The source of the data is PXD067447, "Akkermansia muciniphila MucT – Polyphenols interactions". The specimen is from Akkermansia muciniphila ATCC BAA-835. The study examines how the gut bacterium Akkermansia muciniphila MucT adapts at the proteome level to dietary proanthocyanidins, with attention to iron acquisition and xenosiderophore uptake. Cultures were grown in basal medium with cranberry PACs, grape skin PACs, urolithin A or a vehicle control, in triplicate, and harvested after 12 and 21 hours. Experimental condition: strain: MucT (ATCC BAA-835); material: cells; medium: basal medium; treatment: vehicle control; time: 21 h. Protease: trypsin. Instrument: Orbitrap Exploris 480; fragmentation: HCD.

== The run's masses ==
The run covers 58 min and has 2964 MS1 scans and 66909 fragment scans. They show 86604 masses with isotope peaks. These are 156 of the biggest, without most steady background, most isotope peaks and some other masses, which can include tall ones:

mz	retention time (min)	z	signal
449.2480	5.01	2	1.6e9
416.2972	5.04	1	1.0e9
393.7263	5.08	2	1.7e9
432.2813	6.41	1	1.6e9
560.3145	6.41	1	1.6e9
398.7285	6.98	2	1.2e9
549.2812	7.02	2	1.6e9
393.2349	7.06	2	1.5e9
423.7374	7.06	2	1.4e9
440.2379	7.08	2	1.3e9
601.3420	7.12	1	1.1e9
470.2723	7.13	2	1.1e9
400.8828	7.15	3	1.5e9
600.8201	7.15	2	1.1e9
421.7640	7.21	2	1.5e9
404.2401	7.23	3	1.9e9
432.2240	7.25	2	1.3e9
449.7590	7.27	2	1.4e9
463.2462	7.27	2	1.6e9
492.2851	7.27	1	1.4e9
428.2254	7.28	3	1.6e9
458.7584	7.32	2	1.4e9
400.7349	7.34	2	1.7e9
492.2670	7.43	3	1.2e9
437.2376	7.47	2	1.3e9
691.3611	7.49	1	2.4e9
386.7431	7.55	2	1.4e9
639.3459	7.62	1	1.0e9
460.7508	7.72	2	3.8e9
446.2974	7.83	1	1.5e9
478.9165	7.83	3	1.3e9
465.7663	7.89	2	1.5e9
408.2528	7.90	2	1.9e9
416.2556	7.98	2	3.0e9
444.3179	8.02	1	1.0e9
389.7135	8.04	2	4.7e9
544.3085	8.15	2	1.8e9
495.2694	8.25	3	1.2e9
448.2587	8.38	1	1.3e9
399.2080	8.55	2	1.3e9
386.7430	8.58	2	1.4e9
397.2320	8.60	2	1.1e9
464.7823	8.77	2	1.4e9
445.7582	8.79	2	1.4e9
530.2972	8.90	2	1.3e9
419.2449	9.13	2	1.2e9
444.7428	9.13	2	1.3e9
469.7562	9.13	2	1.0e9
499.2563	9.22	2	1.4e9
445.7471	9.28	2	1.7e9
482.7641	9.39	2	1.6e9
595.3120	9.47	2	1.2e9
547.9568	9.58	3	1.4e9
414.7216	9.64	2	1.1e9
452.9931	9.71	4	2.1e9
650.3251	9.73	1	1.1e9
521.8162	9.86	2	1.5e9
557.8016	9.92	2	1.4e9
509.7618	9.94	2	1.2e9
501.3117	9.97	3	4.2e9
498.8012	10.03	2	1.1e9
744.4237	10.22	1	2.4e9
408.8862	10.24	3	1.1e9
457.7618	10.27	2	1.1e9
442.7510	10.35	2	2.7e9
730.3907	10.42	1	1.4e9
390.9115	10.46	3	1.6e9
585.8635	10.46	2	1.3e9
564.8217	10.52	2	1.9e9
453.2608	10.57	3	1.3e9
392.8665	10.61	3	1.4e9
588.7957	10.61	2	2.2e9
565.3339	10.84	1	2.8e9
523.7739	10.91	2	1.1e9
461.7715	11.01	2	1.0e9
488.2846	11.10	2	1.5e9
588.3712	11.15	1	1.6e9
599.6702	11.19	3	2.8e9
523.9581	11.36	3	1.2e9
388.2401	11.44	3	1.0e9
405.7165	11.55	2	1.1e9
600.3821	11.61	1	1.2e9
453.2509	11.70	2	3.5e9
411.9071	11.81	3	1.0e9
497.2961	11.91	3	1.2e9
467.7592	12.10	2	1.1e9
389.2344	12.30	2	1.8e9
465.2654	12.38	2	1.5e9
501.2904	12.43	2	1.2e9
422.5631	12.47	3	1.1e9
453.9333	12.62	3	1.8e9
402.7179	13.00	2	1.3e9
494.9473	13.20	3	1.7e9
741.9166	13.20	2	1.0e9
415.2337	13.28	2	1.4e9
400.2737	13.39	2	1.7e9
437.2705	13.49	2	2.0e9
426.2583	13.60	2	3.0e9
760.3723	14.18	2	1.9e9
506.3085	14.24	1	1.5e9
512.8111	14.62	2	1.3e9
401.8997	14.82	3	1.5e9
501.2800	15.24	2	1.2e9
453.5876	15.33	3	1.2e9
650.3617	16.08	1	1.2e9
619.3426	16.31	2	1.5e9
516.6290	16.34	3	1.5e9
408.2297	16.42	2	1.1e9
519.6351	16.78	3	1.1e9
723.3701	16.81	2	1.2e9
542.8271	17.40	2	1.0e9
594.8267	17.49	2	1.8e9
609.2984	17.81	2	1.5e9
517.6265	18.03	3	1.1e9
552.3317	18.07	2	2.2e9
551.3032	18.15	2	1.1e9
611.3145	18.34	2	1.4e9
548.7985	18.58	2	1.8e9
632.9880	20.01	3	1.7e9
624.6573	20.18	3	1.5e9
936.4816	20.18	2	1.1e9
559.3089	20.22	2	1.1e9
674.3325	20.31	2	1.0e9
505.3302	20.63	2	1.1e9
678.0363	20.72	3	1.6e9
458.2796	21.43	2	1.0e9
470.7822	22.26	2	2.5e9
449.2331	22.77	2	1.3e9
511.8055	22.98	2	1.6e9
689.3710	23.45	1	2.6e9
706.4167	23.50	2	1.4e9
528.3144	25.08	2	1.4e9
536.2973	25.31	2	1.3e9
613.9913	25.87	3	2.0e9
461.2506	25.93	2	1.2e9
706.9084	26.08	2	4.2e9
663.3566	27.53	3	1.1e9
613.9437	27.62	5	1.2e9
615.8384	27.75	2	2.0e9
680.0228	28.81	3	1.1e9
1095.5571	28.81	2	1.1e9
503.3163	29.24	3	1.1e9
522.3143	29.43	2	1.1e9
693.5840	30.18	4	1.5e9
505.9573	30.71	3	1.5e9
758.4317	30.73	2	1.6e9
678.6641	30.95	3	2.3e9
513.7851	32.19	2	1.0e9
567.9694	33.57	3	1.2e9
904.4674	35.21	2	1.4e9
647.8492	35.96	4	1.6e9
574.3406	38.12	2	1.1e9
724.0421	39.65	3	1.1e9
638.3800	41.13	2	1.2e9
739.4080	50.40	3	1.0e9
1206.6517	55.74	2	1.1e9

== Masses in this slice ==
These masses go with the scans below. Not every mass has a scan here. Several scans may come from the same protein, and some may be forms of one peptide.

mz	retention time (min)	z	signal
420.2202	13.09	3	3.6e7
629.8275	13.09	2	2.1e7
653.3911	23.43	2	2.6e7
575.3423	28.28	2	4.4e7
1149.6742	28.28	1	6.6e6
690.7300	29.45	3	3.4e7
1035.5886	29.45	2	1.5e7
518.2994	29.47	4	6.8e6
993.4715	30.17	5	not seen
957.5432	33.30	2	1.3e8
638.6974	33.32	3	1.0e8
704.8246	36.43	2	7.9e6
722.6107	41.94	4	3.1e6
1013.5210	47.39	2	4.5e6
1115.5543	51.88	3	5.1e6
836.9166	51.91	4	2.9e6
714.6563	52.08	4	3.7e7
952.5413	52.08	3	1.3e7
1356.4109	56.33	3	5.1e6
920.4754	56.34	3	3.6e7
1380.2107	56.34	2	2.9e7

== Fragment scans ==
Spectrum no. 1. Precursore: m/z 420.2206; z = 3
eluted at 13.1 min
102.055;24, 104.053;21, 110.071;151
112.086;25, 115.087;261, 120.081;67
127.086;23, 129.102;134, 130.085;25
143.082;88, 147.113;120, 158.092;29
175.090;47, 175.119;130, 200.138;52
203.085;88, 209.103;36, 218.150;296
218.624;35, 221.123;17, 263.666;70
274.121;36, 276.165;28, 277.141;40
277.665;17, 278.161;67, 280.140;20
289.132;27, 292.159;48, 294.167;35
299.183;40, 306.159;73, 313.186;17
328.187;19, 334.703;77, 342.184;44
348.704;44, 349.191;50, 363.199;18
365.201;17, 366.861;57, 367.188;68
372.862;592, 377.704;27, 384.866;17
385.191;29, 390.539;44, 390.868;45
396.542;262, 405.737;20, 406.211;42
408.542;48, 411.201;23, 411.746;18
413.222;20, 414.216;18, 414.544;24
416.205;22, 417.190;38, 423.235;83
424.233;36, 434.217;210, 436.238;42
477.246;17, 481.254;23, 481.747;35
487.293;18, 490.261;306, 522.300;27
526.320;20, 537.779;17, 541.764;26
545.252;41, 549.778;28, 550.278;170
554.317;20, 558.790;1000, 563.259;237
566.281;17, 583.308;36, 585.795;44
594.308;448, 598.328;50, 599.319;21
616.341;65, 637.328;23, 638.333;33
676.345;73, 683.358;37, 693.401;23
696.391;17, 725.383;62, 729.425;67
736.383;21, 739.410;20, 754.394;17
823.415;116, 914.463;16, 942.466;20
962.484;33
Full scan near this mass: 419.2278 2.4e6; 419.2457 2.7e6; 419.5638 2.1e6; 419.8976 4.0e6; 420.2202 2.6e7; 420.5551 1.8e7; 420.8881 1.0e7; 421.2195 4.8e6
Suggested sequence: AAHRFLEQMR, high, 99%
Protein: L-serine dehydratase (Amuc_1268, B2URK8)
Matched peaks:
102.055 imm E
104.053 imm M
110.071 imm H
112.086 imm R-NH3
115.087 a2
120.081 imm F
143.082 b2
158.092 y1-NH3
175.119 y1
209.103 internal AH
218.624 b4^2+
280.140 b3
289.132 y2-NH3
292.159 b5^2+
294.167 internal HR
306.159 y2
348.704 b6^2+
365.201 internal AHR
372.862 y8^3+
396.542 y9^3+
413.222 b7^2+
414.216 parent-H2O^3+
414.544 parent-NH3^3+
416.205 y3-H2O
417.190 y3-NH3
434.217 y3
436.238 b4
477.246 b8^2+
481.254 y7-H2O^2+
481.747 y7-NH3^2+
490.261 y7^2+
545.252 y4-H2O
549.778 y8-H2O^2+
550.278 y8-NH3^2+
554.317 internal HRFL
558.790 y8^2+
563.259 y4
566.281 b5-NH3
583.308 b5
585.795 y9-NH3^2+
594.308 y9^2+
676.345 y5
696.391 b6
823.415 y6
962.484 y7-NH3

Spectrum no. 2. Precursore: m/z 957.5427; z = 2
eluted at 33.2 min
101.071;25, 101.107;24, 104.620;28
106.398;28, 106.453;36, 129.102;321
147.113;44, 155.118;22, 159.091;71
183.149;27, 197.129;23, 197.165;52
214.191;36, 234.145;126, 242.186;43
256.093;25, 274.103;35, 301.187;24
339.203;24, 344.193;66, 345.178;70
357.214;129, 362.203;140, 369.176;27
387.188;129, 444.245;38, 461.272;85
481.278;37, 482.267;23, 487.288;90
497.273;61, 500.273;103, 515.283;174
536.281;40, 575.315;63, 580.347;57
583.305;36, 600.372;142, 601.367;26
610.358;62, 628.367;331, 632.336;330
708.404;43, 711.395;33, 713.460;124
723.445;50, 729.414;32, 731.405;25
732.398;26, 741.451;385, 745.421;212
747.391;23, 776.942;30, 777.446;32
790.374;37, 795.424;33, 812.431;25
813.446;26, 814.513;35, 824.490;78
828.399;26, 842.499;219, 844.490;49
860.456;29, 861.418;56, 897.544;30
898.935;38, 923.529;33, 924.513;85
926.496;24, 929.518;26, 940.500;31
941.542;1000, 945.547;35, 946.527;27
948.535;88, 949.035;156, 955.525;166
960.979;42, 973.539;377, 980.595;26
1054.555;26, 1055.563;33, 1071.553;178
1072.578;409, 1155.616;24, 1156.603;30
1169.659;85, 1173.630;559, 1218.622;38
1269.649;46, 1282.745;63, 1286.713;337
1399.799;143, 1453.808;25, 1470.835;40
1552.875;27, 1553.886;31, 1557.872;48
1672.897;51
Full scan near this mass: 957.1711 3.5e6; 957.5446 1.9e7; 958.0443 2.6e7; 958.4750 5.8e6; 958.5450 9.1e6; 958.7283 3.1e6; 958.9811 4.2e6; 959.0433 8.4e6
Suggested sequence: KIDSALLTMPVIGNVQSK, high, 99%
Protein: Type II secretion system protein (Amuc_1584, B2ULL7)
Matched peaks:
101.071 imm Q
101.107 a1
129.102 y1-H2O
147.113 y1
197.129 internal PV
214.191 a2
234.145 y2
242.186 b2
256.093 internal DSA-H2O
274.103 internal DSA
339.203 b3-H2O
344.193 y3-H2O
345.178 y3-NH3
357.214 b3
362.203 y3
387.188 internal IDSA
444.245 b4
461.272 y4
481.278 internal PVIGN
487.288 a5
497.273 b5-H2O
515.283 b5
575.315 y5
580.347 internal PVIGNV
600.372 a6
610.358 b6-H2O
628.367 b6
632.336 y6
713.460 a7
723.445 b7-H2O
741.451 b7
745.421 y7
776.942 b15^2+
777.446 b15^2+ M+1
824.490 b8-H2O
842.499 b8
844.490 y8
923.529 y9-H2O
924.513 y9-NH3
941.542 y9
945.547 a9
948.535 parent-H2O^2+
949.035 parent-NH3^2+
955.525 b9-H2O
973.539 b9
1055.563 y10-NH3
1072.578 y10
1155.616 y11-H2O
1156.603 y11-NH3
1169.659 b11
1173.630 y11
1282.745 b12
1286.713 y12
1399.799 y13
1453.808 b14
1470.835 y14
1552.875 b15
1553.886 b15 M+1
1557.872 y15
1672.897 y16

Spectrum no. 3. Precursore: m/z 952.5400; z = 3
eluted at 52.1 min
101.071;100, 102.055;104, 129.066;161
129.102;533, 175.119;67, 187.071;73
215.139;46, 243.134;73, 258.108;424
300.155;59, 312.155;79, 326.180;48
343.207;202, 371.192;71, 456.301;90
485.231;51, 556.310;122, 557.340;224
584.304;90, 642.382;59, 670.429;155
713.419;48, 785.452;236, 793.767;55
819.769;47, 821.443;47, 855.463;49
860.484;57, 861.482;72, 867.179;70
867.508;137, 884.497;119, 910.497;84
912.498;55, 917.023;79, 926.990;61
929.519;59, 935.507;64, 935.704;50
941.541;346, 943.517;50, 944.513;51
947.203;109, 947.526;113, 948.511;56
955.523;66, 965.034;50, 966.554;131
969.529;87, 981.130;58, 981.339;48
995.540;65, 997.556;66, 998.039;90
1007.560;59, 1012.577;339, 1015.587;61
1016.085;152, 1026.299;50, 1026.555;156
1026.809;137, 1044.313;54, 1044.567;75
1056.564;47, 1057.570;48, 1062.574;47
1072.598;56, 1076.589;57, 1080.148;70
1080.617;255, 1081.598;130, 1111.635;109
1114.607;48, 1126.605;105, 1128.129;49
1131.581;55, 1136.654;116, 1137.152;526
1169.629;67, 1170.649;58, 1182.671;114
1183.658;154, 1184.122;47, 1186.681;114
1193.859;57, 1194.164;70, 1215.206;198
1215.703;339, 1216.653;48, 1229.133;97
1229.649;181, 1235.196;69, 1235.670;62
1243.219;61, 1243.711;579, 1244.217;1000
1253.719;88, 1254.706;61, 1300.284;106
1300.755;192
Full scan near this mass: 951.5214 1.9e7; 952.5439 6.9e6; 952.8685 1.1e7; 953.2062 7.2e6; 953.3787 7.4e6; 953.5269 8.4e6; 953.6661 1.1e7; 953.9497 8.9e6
Suggested sequence: AGELGGVLEVVLNRLAEYQEKAQKLK, fairly high, 90%
Protein: Type II secretion system protein (Amuc_1584, B2ULL7)
Matched peaks:
101.071 a2
102.055 imm E
129.066 b2
129.102 y1-H2O
258.108 b3
371.192 b4
485.231 b6
556.310 a7
584.304 b7
998.039 b19-NH3^2+
1015.587 y17^2+
1126.605 b21-NH3^2+
1136.654 y19^2+
1243.219 y22^2+

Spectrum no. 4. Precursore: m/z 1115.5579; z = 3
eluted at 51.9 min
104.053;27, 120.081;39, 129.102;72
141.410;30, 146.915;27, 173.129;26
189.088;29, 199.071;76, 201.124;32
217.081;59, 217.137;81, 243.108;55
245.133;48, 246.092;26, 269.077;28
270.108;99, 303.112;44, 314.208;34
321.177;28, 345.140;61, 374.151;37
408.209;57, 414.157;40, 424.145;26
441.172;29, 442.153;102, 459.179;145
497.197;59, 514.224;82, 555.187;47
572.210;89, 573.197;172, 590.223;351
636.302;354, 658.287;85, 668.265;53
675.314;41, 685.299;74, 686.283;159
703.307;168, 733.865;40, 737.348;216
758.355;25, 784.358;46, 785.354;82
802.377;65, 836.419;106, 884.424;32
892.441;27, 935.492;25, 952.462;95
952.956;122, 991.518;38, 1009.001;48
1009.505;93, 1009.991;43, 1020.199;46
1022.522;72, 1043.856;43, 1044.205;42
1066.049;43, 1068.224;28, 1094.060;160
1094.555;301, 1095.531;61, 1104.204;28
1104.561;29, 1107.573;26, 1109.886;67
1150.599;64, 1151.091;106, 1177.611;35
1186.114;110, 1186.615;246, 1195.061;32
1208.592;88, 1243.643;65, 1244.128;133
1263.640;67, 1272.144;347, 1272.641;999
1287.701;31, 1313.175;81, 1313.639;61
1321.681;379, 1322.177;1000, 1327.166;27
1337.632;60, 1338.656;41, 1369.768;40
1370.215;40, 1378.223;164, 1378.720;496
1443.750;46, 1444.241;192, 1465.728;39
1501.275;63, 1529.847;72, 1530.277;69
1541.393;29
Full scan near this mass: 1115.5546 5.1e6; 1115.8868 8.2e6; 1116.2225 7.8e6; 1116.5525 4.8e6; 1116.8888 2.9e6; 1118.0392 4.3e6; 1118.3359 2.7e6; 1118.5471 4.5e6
Suggested sequence: DTAGNMIVGDAIGLIHDSVKEGESVVTPMSSSK, fairly high, 90%
Protein: Type II secretion system protein (Amuc_1584, B2ULL7)
Matched peaks:
104.053 imm M
129.102 y1-H2O
173.129 internal VT-CO
189.088 a2
199.071 b2-H2O
201.124 internal VT
217.081 b2
217.137 internal MI-CO
243.108 internal AGN
245.133 internal MI
246.092 internal NM
270.108 b3-H2O
303.112 internal GNM
321.177 y3
345.140 b4
374.151 internal AGNM
408.209 y4
441.172 b5-H2O
442.153 b5-NH3
459.179 b5
572.210 b6-H2O
573.197 b6-NH3
590.223 b6
636.302 y6
675.314 a7
685.299 b7-H2O
686.283 b7-NH3
703.307 b7
737.348 y7
784.358 b8-H2O
785.354 b8-NH3
802.377 b8
836.419 y8
935.492 y9
952.462 y18^2+
952.956 y18^2+ M+1
1009.001 y19^2+
1009.505 y19^2+ M+1
1022.522 y10
1094.060 y21^2+
1094.555 y21^2+ M+1
1109.886 parent-NH3^3+
1150.599 y22^2+
1151.091 y22^2+ M+1
1177.611 y23-NH3^2+
1186.114 y23^2+
1186.615 y23^2+ M+1
1208.592 y12
1243.643 y24^2+
1263.640 y25-NH3^2+
1272.144 y25^2+
1272.641 y25^2+ M+1
1313.175 y26-NH3^2+
1321.681 y26^2+
1322.177 y26^2+ M+1
1337.632 y13
1378.223 y27^2+
1378.720 y27^2+ M+1
1443.750 y28^2+
1465.728 y14

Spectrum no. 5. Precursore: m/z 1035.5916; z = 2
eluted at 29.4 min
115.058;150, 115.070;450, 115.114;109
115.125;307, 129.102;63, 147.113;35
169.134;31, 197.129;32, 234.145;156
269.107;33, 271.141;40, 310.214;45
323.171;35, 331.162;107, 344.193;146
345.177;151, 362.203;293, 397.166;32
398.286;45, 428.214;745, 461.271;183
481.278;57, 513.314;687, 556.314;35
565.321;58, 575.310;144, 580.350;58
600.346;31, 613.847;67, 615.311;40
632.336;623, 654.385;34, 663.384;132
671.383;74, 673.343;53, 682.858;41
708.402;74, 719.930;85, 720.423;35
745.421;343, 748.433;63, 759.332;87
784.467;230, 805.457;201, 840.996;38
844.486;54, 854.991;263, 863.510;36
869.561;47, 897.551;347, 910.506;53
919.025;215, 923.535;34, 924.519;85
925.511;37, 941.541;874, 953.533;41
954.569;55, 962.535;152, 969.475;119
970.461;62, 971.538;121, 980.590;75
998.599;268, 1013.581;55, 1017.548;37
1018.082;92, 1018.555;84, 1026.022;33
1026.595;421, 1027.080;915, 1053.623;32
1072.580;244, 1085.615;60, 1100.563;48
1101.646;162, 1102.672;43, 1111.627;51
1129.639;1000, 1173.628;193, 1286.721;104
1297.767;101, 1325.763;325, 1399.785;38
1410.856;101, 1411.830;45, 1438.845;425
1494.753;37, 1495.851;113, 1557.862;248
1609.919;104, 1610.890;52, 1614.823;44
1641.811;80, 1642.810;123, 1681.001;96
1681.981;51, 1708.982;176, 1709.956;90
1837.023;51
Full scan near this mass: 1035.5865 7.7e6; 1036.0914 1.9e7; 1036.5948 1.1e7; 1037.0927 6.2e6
Relative to scan 2, this peptide measures about 156.10 Da heavier. Recurring here: scan 2's y7, y8, y9, y10, y11, y12, y13 and y15. Moved by the same mass: that scan's b2 to 398.286 (b3 here), b3 to 513.314 (b4 here), b4 to 600.346 (b5 here), b5 to 671.383 (b6 here), b6 to 784.467 (b7 here).
Suggested sequence: RKIDSALLTMPVIGNVQSK, high, 99%
Protein: Type II secretion system protein (Amuc_1584, B2ULL7)
Matched peaks:
129.102 y1-H2O
147.113 y1
169.134 internal PV-CO
197.129 internal PV
234.145 y2
271.141 internal GNV
310.214 internal PVI
344.193 y3-H2O
345.177 y3-NH3
362.203 y3
398.286 b3
461.271 y4
481.278 internal PVIGN
513.314 b4
556.314 b10-H2O^2+
565.321 b10^2+
575.310 y5
600.346 b5
613.847 b11^2+
615.311 y6-NH3
632.336 y6
654.385 b12-H2O^2+
663.384 b12^2+
671.383 b6
719.930 b13^2+
745.421 y7
748.433 b14^2+
784.467 b7
805.457 b15^2+
844.486 y8
854.991 b16^2+
869.561 a8
897.551 b8
910.506 b17-NH3^2+
919.025 b17^2+
923.535 y9-H2O
924.519 y9-NH3
941.541 y9
953.533 b18-H2O^2+
962.535 b18^2+
980.590 b9-H2O
998.599 b9
1026.595 parent-H2O^2+
1027.080 parent-NH3^2+
1072.580 y10
1101.646 a10
1111.627 b10-H2O
1129.639 b10
1173.628 y11
1286.721 y12
1297.767 a12
1325.763 b12
1399.785 y13
1410.856 a13
1438.845 b13
1495.851 b14
1557.862 y15
1609.919 b15
1708.982 b16
1837.023 b17

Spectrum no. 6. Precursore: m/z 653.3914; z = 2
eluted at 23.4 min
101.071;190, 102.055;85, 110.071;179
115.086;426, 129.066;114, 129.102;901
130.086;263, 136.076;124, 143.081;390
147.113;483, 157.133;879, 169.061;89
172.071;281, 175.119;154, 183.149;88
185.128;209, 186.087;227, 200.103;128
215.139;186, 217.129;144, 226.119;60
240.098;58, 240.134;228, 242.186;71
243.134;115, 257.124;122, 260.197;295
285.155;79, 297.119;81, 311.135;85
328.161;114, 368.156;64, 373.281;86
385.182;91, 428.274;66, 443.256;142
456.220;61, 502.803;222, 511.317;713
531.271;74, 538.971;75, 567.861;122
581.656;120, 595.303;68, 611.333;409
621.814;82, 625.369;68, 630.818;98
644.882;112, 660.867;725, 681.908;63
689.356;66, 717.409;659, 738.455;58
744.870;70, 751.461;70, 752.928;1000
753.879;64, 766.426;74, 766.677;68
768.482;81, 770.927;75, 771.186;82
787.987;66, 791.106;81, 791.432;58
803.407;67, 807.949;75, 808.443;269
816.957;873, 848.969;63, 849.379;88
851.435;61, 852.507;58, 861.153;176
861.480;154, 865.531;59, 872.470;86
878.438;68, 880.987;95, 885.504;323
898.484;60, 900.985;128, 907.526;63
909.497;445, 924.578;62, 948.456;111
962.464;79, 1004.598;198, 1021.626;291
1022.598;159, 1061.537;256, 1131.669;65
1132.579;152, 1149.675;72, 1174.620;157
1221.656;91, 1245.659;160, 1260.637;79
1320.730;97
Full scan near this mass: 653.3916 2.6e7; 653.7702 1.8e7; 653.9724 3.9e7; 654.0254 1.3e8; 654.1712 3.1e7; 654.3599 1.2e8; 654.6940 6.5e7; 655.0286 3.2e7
Suggested sequence: GNLPGVLQVPRR, fairly high, 90%
Protein: L-serine dehydratase (Amuc_1268, B2URK8)
Matched peaks:
101.071 imm Q
172.071 b2
175.119 y1
285.155 b3
428.274 y3
502.803 y9-NH3^2+
511.317 y9^2+
567.861 y10^2+
644.882 parent-NH3^2+
751.461 y6-NH3
768.482 y6
861.480 b9-NH3
924.578 y8
1004.598 y9-NH3
1021.626 y9
1131.669 b11
Another precursor seems to contribute: AAGQQAIVSNREAGYALIK, 3+, precursor 654.03. Ions: b2 143.081, y1 147.113, b3 200.103, y2 260.197, b4 328.161, y3 373.281, b5 456.220, y11 1221.656, y12 1320.730

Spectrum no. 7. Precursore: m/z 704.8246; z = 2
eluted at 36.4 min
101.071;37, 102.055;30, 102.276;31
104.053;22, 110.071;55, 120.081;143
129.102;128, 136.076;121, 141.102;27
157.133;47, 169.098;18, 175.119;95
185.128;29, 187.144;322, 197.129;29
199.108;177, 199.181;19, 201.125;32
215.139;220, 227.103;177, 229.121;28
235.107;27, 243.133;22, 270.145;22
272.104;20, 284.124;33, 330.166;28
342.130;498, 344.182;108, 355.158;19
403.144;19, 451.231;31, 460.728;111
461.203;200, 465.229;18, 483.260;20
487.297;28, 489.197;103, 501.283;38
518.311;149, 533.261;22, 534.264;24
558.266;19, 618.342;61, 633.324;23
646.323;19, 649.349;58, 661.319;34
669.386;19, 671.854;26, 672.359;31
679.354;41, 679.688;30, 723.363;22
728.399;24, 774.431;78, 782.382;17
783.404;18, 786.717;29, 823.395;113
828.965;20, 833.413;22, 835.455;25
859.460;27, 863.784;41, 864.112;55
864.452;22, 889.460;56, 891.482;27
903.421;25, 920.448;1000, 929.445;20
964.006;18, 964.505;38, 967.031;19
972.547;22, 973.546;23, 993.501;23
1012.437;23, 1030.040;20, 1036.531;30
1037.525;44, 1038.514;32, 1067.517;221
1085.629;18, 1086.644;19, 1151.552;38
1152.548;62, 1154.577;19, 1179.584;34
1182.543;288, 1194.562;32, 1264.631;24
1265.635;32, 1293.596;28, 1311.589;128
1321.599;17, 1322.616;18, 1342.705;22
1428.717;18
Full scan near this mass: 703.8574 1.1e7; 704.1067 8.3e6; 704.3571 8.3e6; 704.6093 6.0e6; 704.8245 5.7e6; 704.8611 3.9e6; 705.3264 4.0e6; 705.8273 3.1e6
Suggested sequence: unidentified
Seems to contain ions of: TLEIPADAKGNQFYLDFDGVMSRPK, 4+, precursor 703.86. Ions: b2 215.139, b3 344.182, y4 487.297, y5 618.342, y7 774.431, y8 889.460, y9 1036.531, y10 1151.552, y11 1264.631

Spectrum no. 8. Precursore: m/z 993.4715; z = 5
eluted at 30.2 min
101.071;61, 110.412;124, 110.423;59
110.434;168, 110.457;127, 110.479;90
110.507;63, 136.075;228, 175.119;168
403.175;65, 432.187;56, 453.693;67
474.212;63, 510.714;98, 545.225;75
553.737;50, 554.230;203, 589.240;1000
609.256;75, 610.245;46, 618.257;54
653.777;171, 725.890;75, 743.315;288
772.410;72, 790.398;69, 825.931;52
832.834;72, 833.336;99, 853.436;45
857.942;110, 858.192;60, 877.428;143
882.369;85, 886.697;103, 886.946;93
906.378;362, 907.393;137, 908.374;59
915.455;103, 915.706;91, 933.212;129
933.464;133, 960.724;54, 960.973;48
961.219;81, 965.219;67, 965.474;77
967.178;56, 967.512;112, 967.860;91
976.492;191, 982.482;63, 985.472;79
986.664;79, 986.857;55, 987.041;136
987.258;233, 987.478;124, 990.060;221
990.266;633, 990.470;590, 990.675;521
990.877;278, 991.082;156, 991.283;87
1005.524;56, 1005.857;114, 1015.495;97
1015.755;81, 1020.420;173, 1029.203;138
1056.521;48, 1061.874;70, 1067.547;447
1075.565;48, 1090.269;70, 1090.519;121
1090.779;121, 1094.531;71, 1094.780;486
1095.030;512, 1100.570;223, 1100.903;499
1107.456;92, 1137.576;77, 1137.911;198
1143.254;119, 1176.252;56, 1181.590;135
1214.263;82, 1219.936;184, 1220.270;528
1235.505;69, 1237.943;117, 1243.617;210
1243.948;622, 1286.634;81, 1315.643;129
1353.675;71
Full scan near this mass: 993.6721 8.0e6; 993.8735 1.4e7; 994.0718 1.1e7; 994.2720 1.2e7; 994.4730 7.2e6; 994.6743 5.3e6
Suggested sequence: unassigned

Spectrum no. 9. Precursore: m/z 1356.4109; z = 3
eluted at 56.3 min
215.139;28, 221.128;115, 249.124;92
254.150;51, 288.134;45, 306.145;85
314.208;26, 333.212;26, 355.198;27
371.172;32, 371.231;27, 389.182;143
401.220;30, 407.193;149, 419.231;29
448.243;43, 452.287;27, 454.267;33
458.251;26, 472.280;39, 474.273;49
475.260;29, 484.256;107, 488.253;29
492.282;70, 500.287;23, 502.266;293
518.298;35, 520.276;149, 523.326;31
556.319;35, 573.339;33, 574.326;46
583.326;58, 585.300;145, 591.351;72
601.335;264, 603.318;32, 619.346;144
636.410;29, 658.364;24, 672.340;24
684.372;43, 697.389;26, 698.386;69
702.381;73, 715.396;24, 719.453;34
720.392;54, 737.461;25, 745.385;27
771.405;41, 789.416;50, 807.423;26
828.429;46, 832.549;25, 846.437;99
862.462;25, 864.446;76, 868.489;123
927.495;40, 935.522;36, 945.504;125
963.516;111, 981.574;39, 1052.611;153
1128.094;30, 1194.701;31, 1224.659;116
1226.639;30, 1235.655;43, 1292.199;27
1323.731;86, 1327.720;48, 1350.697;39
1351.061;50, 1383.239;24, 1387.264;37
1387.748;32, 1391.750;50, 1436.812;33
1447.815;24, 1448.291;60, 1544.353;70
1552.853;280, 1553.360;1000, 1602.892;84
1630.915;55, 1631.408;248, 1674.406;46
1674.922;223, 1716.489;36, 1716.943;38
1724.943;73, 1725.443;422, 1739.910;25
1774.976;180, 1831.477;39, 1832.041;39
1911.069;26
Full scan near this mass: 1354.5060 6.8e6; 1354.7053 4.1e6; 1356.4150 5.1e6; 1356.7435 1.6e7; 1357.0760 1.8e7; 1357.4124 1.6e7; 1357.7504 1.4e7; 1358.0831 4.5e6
Suggested sequence: TFGTLVTSGVPILQALTITKDTAGNMIVGDAIGLIHDSVK, high, 99%
Protein: Type II secretion system protein (Amuc_1584, B2ULL7)
Matched peaks:
215.139 internal TL
221.128 a2
249.124 b2
254.150 internal GVP
288.134 b3-H2O
306.145 b3
314.208 internal TLV
333.212 y3
371.231 internal GTLV
389.182 b4-H2O
401.220 internal MIVG
407.193 b4
419.231 internal FGTL
448.243 y4
452.287 internal PILQ
492.282 a5
502.266 b5-H2O
518.298 y10-NH3^2+
520.276 b5
523.326 internal PILQA
585.300 y5
591.351 a6
601.335 b6-H2O
619.346 b6
636.410 internal PILQAL
698.386 y6
702.381 b7-H2O
720.392 b7
789.416 b8-H2O
807.423 b8
846.437 b9-H2O
864.446 b9
868.489 y8
935.522 a10
945.504 b10-H2O
963.516 b10
981.574 y9
1052.611 y10
1128.094 y22^2+
1224.659 y12
1226.639 y24-NH3^2+
1323.731 y13
1436.812 y14
1544.353 y30-NH3^2+
1552.853 y30^2+
1553.360 y30^2+ M+1
1630.915 y32^2+
1674.406 y33^2+
1724.943 y34^2+

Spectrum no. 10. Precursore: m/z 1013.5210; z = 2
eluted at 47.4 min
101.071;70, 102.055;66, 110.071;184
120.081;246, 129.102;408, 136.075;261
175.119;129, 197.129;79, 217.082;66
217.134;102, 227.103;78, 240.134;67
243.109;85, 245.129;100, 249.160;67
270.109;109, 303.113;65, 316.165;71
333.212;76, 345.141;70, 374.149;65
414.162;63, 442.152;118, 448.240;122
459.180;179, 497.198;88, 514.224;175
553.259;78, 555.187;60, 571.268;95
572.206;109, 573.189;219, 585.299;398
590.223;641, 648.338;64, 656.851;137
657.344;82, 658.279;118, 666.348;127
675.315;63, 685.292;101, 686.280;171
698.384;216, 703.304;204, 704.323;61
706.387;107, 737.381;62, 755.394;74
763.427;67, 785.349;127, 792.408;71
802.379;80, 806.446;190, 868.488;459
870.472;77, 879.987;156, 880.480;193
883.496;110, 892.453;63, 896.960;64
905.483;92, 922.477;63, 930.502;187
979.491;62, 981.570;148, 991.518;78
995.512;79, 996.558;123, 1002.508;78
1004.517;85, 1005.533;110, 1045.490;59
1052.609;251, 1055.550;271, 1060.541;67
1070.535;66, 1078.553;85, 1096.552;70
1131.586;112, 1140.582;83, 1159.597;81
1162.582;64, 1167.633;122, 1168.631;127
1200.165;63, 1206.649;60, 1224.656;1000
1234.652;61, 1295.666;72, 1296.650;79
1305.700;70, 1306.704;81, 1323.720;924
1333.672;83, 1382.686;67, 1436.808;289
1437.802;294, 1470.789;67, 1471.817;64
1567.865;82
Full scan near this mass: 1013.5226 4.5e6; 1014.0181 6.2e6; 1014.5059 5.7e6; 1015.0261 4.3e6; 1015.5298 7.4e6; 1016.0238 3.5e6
Relative to scan 4, this peptide measures about 1318.62 Da lighter. Shared peaks include that scan's b2, b4, b5, b6, b7 and b8.
Suggested sequence: DTAGNMIVGDAIGLIHDSVK, high, 99%
Protein: Type II secretion system protein (Amuc_1584, B2ULL7)
Matched peaks:
110.071 imm H
129.102 y1-H2O
217.082 b2
243.109 internal AGN
270.109 b3-H2O
303.113 internal GNM
333.212 y3
345.141 b4
374.149 internal AGNM
442.152 b5-NH3
448.240 y4
459.180 b5
572.206 b6-H2O
573.189 b6-NH3
585.299 y5
590.223 b6
675.315 a7
685.292 b7-H2O
686.280 b7-NH3
698.384 y6
703.304 b7
785.349 b8-NH3
802.379 b8
868.488 y8
896.960 y18-NH3^2+
905.483 y18^2+
981.570 y9
1004.517 parent-H2O^2+
1052.609 y10
1167.633 y11
1168.631 y11 M+1
1206.649 y12-H2O
1224.656 y12
1305.700 y13-H2O
1306.704 y13-NH3
1323.720 y13
1436.808 y14
1437.802 y14 M+1
1567.865 y15

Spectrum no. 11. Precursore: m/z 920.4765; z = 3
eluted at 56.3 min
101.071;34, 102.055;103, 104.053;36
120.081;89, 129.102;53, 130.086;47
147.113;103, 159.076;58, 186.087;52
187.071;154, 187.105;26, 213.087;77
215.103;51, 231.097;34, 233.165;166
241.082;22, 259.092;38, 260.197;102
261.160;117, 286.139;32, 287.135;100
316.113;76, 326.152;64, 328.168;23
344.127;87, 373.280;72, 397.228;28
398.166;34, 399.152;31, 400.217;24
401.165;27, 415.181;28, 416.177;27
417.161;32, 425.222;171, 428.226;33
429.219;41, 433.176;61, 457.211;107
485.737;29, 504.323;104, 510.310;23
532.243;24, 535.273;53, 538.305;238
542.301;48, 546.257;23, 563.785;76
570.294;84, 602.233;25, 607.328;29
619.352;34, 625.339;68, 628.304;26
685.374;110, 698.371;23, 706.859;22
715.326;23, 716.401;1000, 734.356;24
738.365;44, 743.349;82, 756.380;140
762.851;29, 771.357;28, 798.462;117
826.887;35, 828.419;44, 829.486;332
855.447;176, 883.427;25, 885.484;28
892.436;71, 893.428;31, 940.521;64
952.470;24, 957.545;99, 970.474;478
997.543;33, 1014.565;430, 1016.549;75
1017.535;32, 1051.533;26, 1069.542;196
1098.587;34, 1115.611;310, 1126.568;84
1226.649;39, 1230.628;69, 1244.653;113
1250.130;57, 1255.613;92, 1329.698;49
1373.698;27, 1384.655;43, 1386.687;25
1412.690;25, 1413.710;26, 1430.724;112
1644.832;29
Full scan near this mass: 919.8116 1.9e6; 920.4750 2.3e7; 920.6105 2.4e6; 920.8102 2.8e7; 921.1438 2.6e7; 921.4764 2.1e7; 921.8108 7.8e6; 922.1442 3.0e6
Suggested sequence: LFPPMVISMVDVGEETGQLPDMLLK, high, 99%
Protein: Type II secretion system protein (Amuc_1584, B2ULL7)
Matched peaks:
101.071 imm Q
102.055 imm E
104.053 imm M
120.081 imm F
129.102 y1-H2O
130.086 y1-NH3
147.113 y1
159.076 internal TG
186.087 internal GQ
187.071 internal GE
213.087 internal PD
215.103 internal VD
231.097 internal ET
233.165 a2
241.082 internal EE-H2O
259.092 internal EE
260.197 y2
261.160 b2
286.139 internal VGE
287.135 internal TGQ
316.113 internal GEE
326.152 internal PPM
328.168 internal PMV
344.127 internal PDM
373.280 y3
400.217 internal TGQL
401.165 internal DVGE
415.181 internal VGEE
416.177 internal ETGQ
417.161 internal GEET
425.222 internal PPMV
433.176 internal SMVD
457.211 internal LPDM
504.323 y4
538.305 internal PPMVI
570.294 internal PDMLL
619.352 y5
625.339 internal PPMVIS
685.374 b6
706.859 y13-H2O^2+
716.401 y6
798.462 b7
829.486 y7
885.484 b8
940.521 y8-NH3
957.545 y8
997.543 y9-NH3
1014.565 y9
1098.587 y10-NH3
1115.611 b10
1226.649 y11-H2O
1230.628 b11
1244.653 y11
1250.130 y23^2+
1329.698 b12
1373.698 y12
1413.710 y13-NH3
1430.724 y13

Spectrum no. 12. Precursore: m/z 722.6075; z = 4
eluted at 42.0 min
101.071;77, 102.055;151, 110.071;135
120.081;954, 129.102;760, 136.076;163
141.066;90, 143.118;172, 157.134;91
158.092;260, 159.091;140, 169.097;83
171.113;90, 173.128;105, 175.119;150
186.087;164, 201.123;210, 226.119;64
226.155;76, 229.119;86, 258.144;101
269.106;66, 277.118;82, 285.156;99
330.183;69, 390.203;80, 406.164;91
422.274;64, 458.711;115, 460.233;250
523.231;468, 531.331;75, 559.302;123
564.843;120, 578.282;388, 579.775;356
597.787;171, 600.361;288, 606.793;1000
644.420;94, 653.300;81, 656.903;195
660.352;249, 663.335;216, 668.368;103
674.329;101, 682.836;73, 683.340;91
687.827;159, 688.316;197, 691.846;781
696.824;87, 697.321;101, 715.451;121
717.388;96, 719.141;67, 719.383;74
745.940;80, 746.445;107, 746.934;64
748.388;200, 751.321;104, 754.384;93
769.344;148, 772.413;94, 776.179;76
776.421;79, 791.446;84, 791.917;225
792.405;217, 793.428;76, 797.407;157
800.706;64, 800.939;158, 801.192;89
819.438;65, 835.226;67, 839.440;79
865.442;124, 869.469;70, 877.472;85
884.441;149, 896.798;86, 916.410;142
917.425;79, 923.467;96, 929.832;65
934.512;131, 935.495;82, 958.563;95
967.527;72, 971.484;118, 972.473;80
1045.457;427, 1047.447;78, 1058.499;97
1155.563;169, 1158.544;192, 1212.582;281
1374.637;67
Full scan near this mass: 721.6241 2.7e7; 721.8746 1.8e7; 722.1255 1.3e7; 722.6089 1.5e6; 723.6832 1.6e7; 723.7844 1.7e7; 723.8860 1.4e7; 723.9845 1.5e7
Suggested sequence: MHHYSIFELFSIGIGPSSSHTVGPMR, high, 99%
Protein: L-serine dehydratase (Amuc_1268, B2URK8)
Matched peaks:
102.055 imm E
110.071 imm H
120.081 imm F
136.076 imm Y
143.118 internal IG-CO
158.092 y1-NH3
171.113 internal IG
173.128 internal SI-CO
175.119 y1
201.123 internal SI
258.144 internal SIG
269.106 b2
277.118 internal FE
390.203 y7-H2O^2+
406.164 b3
458.711 b7^2+
460.233 y4
523.231 b8^2+
559.302 y5
578.282 y11^2+
579.775 b9^2+
597.787 y12-H2O^2+
606.793 y12^2+
653.300 b10^2+
660.352 y6
663.335 y13^2+
682.836 y14-H2O^2+
683.340 y14-NH3^2+
691.846 y14^2+
696.824 b11^2+
697.321 b11^2+ M+1
748.388 y15^2+
769.344 b6
797.407 y7
865.442 y17^2+
884.441 y8
916.410 b7
1045.457 b8
1058.499 y10
1155.563 y11
1158.544 b9
1212.582 y12
1374.637 b11-H2O

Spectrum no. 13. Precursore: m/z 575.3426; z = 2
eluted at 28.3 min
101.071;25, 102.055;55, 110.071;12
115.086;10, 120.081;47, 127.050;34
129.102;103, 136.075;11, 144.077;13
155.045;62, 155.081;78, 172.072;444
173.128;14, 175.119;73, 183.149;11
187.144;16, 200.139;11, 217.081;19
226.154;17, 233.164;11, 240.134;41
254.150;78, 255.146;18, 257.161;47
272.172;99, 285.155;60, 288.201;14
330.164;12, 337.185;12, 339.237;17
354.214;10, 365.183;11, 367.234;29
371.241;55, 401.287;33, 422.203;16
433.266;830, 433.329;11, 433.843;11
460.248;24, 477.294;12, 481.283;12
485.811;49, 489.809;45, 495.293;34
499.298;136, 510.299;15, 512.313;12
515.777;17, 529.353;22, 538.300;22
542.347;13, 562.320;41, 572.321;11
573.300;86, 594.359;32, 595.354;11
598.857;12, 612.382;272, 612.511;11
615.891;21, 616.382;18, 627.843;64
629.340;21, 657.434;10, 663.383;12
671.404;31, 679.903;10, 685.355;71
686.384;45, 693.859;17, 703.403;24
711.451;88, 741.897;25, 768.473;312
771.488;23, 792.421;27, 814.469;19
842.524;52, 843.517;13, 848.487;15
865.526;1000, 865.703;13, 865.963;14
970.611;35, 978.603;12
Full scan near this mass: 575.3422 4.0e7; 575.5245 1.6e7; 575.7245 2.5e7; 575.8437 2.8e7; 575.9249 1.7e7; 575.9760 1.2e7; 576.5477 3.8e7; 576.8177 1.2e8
Relative to scan 6, this peptide measures about 156.10 Da lighter. Shared peaks include scan 6's b2, b3 and y1. Shifted by that mass, divided by the ion's charge: that scan's y3 to 272.172 (y2 here), y6 to 612.382 (y5 here), y8 to 768.473 (y7 here), y9 to 865.526 (y8 here), y9^2+ to 433.266 (y8^2+ here).
Suggested sequence: GNLPGVLQVPR, high, 99%
Protein: L-serine dehydratase (Amuc_1268, B2URK8)
Matched peaks:
101.071 imm Q
144.077 a2
155.045 b2-NH3
155.081 internal PG
172.072 b2
175.119 y1
254.150 internal PGV
255.146 y2-NH3
257.161 a3
272.172 y2
285.155 b3
354.214 y3-NH3
365.183 b4-NH3
367.234 internal LPGV
371.241 y3
422.203 b5-NH3
433.266 y8^2+
489.809 y9^2+
495.293 internal PGVLQ
499.298 y4
538.300 b6
594.359 internal PGVLQV
595.354 y5-NH3
612.382 y5
711.451 y6
768.473 y7
865.526 y8
978.603 y9

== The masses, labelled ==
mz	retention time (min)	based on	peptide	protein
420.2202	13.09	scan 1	AAHRFLEQMR	L-serine dehydratase (B2URK8)
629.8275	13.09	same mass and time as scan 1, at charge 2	AAHRFLEQMR	L-serine dehydratase (B2URK8)
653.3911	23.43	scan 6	GNLPGVLQVPRR	L-serine dehydratase (B2URK8)
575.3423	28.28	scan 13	GNLPGVLQVPR	L-serine dehydratase (B2URK8)
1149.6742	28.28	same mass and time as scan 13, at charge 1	GNLPGVLQVPR	L-serine dehydratase (B2URK8)
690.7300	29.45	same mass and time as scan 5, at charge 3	RKIDSALLTMPVIGNVQSK	Type II secretion system protein (B2ULL7)
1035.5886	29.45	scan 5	RKIDSALLTMPVIGNVQSK	Type II secretion system protein (B2ULL7)
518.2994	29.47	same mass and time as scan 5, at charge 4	RKIDSALLTMPVIGNVQSK	Type II secretion system protein (B2ULL7)
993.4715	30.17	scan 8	unknown	-
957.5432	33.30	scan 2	KIDSALLTMPVIGNVQSK	Type II secretion system protein (B2ULL7)
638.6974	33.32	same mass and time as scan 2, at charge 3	KIDSALLTMPVIGNVQSK	Type II secretion system protein (B2ULL7)
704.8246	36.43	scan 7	unknown	-
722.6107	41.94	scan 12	MHHYSIFELFSIGIGPSSSHTVGPMR	L-serine dehydratase (B2URK8)
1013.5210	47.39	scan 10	DTAGNMIVGDAIGLIHDSVK	Type II secretion system protein (B2ULL7)
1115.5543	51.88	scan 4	DTAGNMIVGDAIGLIHDSVKEGESVVTPMSSSK	Type II secretion system protein (B2ULL7)
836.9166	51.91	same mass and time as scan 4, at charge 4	DTAGNMIVGDAIGLIHDSVKEGESVVTPMSSSK	Type II secretion system protein (B2ULL7)
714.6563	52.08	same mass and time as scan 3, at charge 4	AGELGGVLEVVLNRLAEYQEKAQKLK	Type II secretion system protein (B2ULL7)
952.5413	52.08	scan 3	AGELGGVLEVVLNRLAEYQEKAQKLK	Type II secretion system protein (B2ULL7)
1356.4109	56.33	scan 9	TFGTLVTSGVPILQALTITKDTAGNMIVGDAIGLIHDSVK	Type II secretion system protein (B2ULL7)
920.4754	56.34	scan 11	LFPPMVISMVDVGEETGQLPDMLLK	Type II secretion system protein (B2ULL7)
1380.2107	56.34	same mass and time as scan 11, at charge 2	LFPPMVISMVDVGEETGQLPDMLLK	Type II secretion system protein (B2ULL7)

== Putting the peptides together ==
- Scans 1, 6, 12 and 13: 4 peptides of L-serine dehydratase (Amuc_1268, B2URK8). These scans cover residues 1-36 and 232-243 of its 459 residues.
- Scans 2, 3, 4, 5, 9, 10 and 11: 7 peptides of Type II secretion system protein (Amuc_1584, B2ULL7). These scans cover residues 150-175, 267-285 and 294-371 of its 422 residues.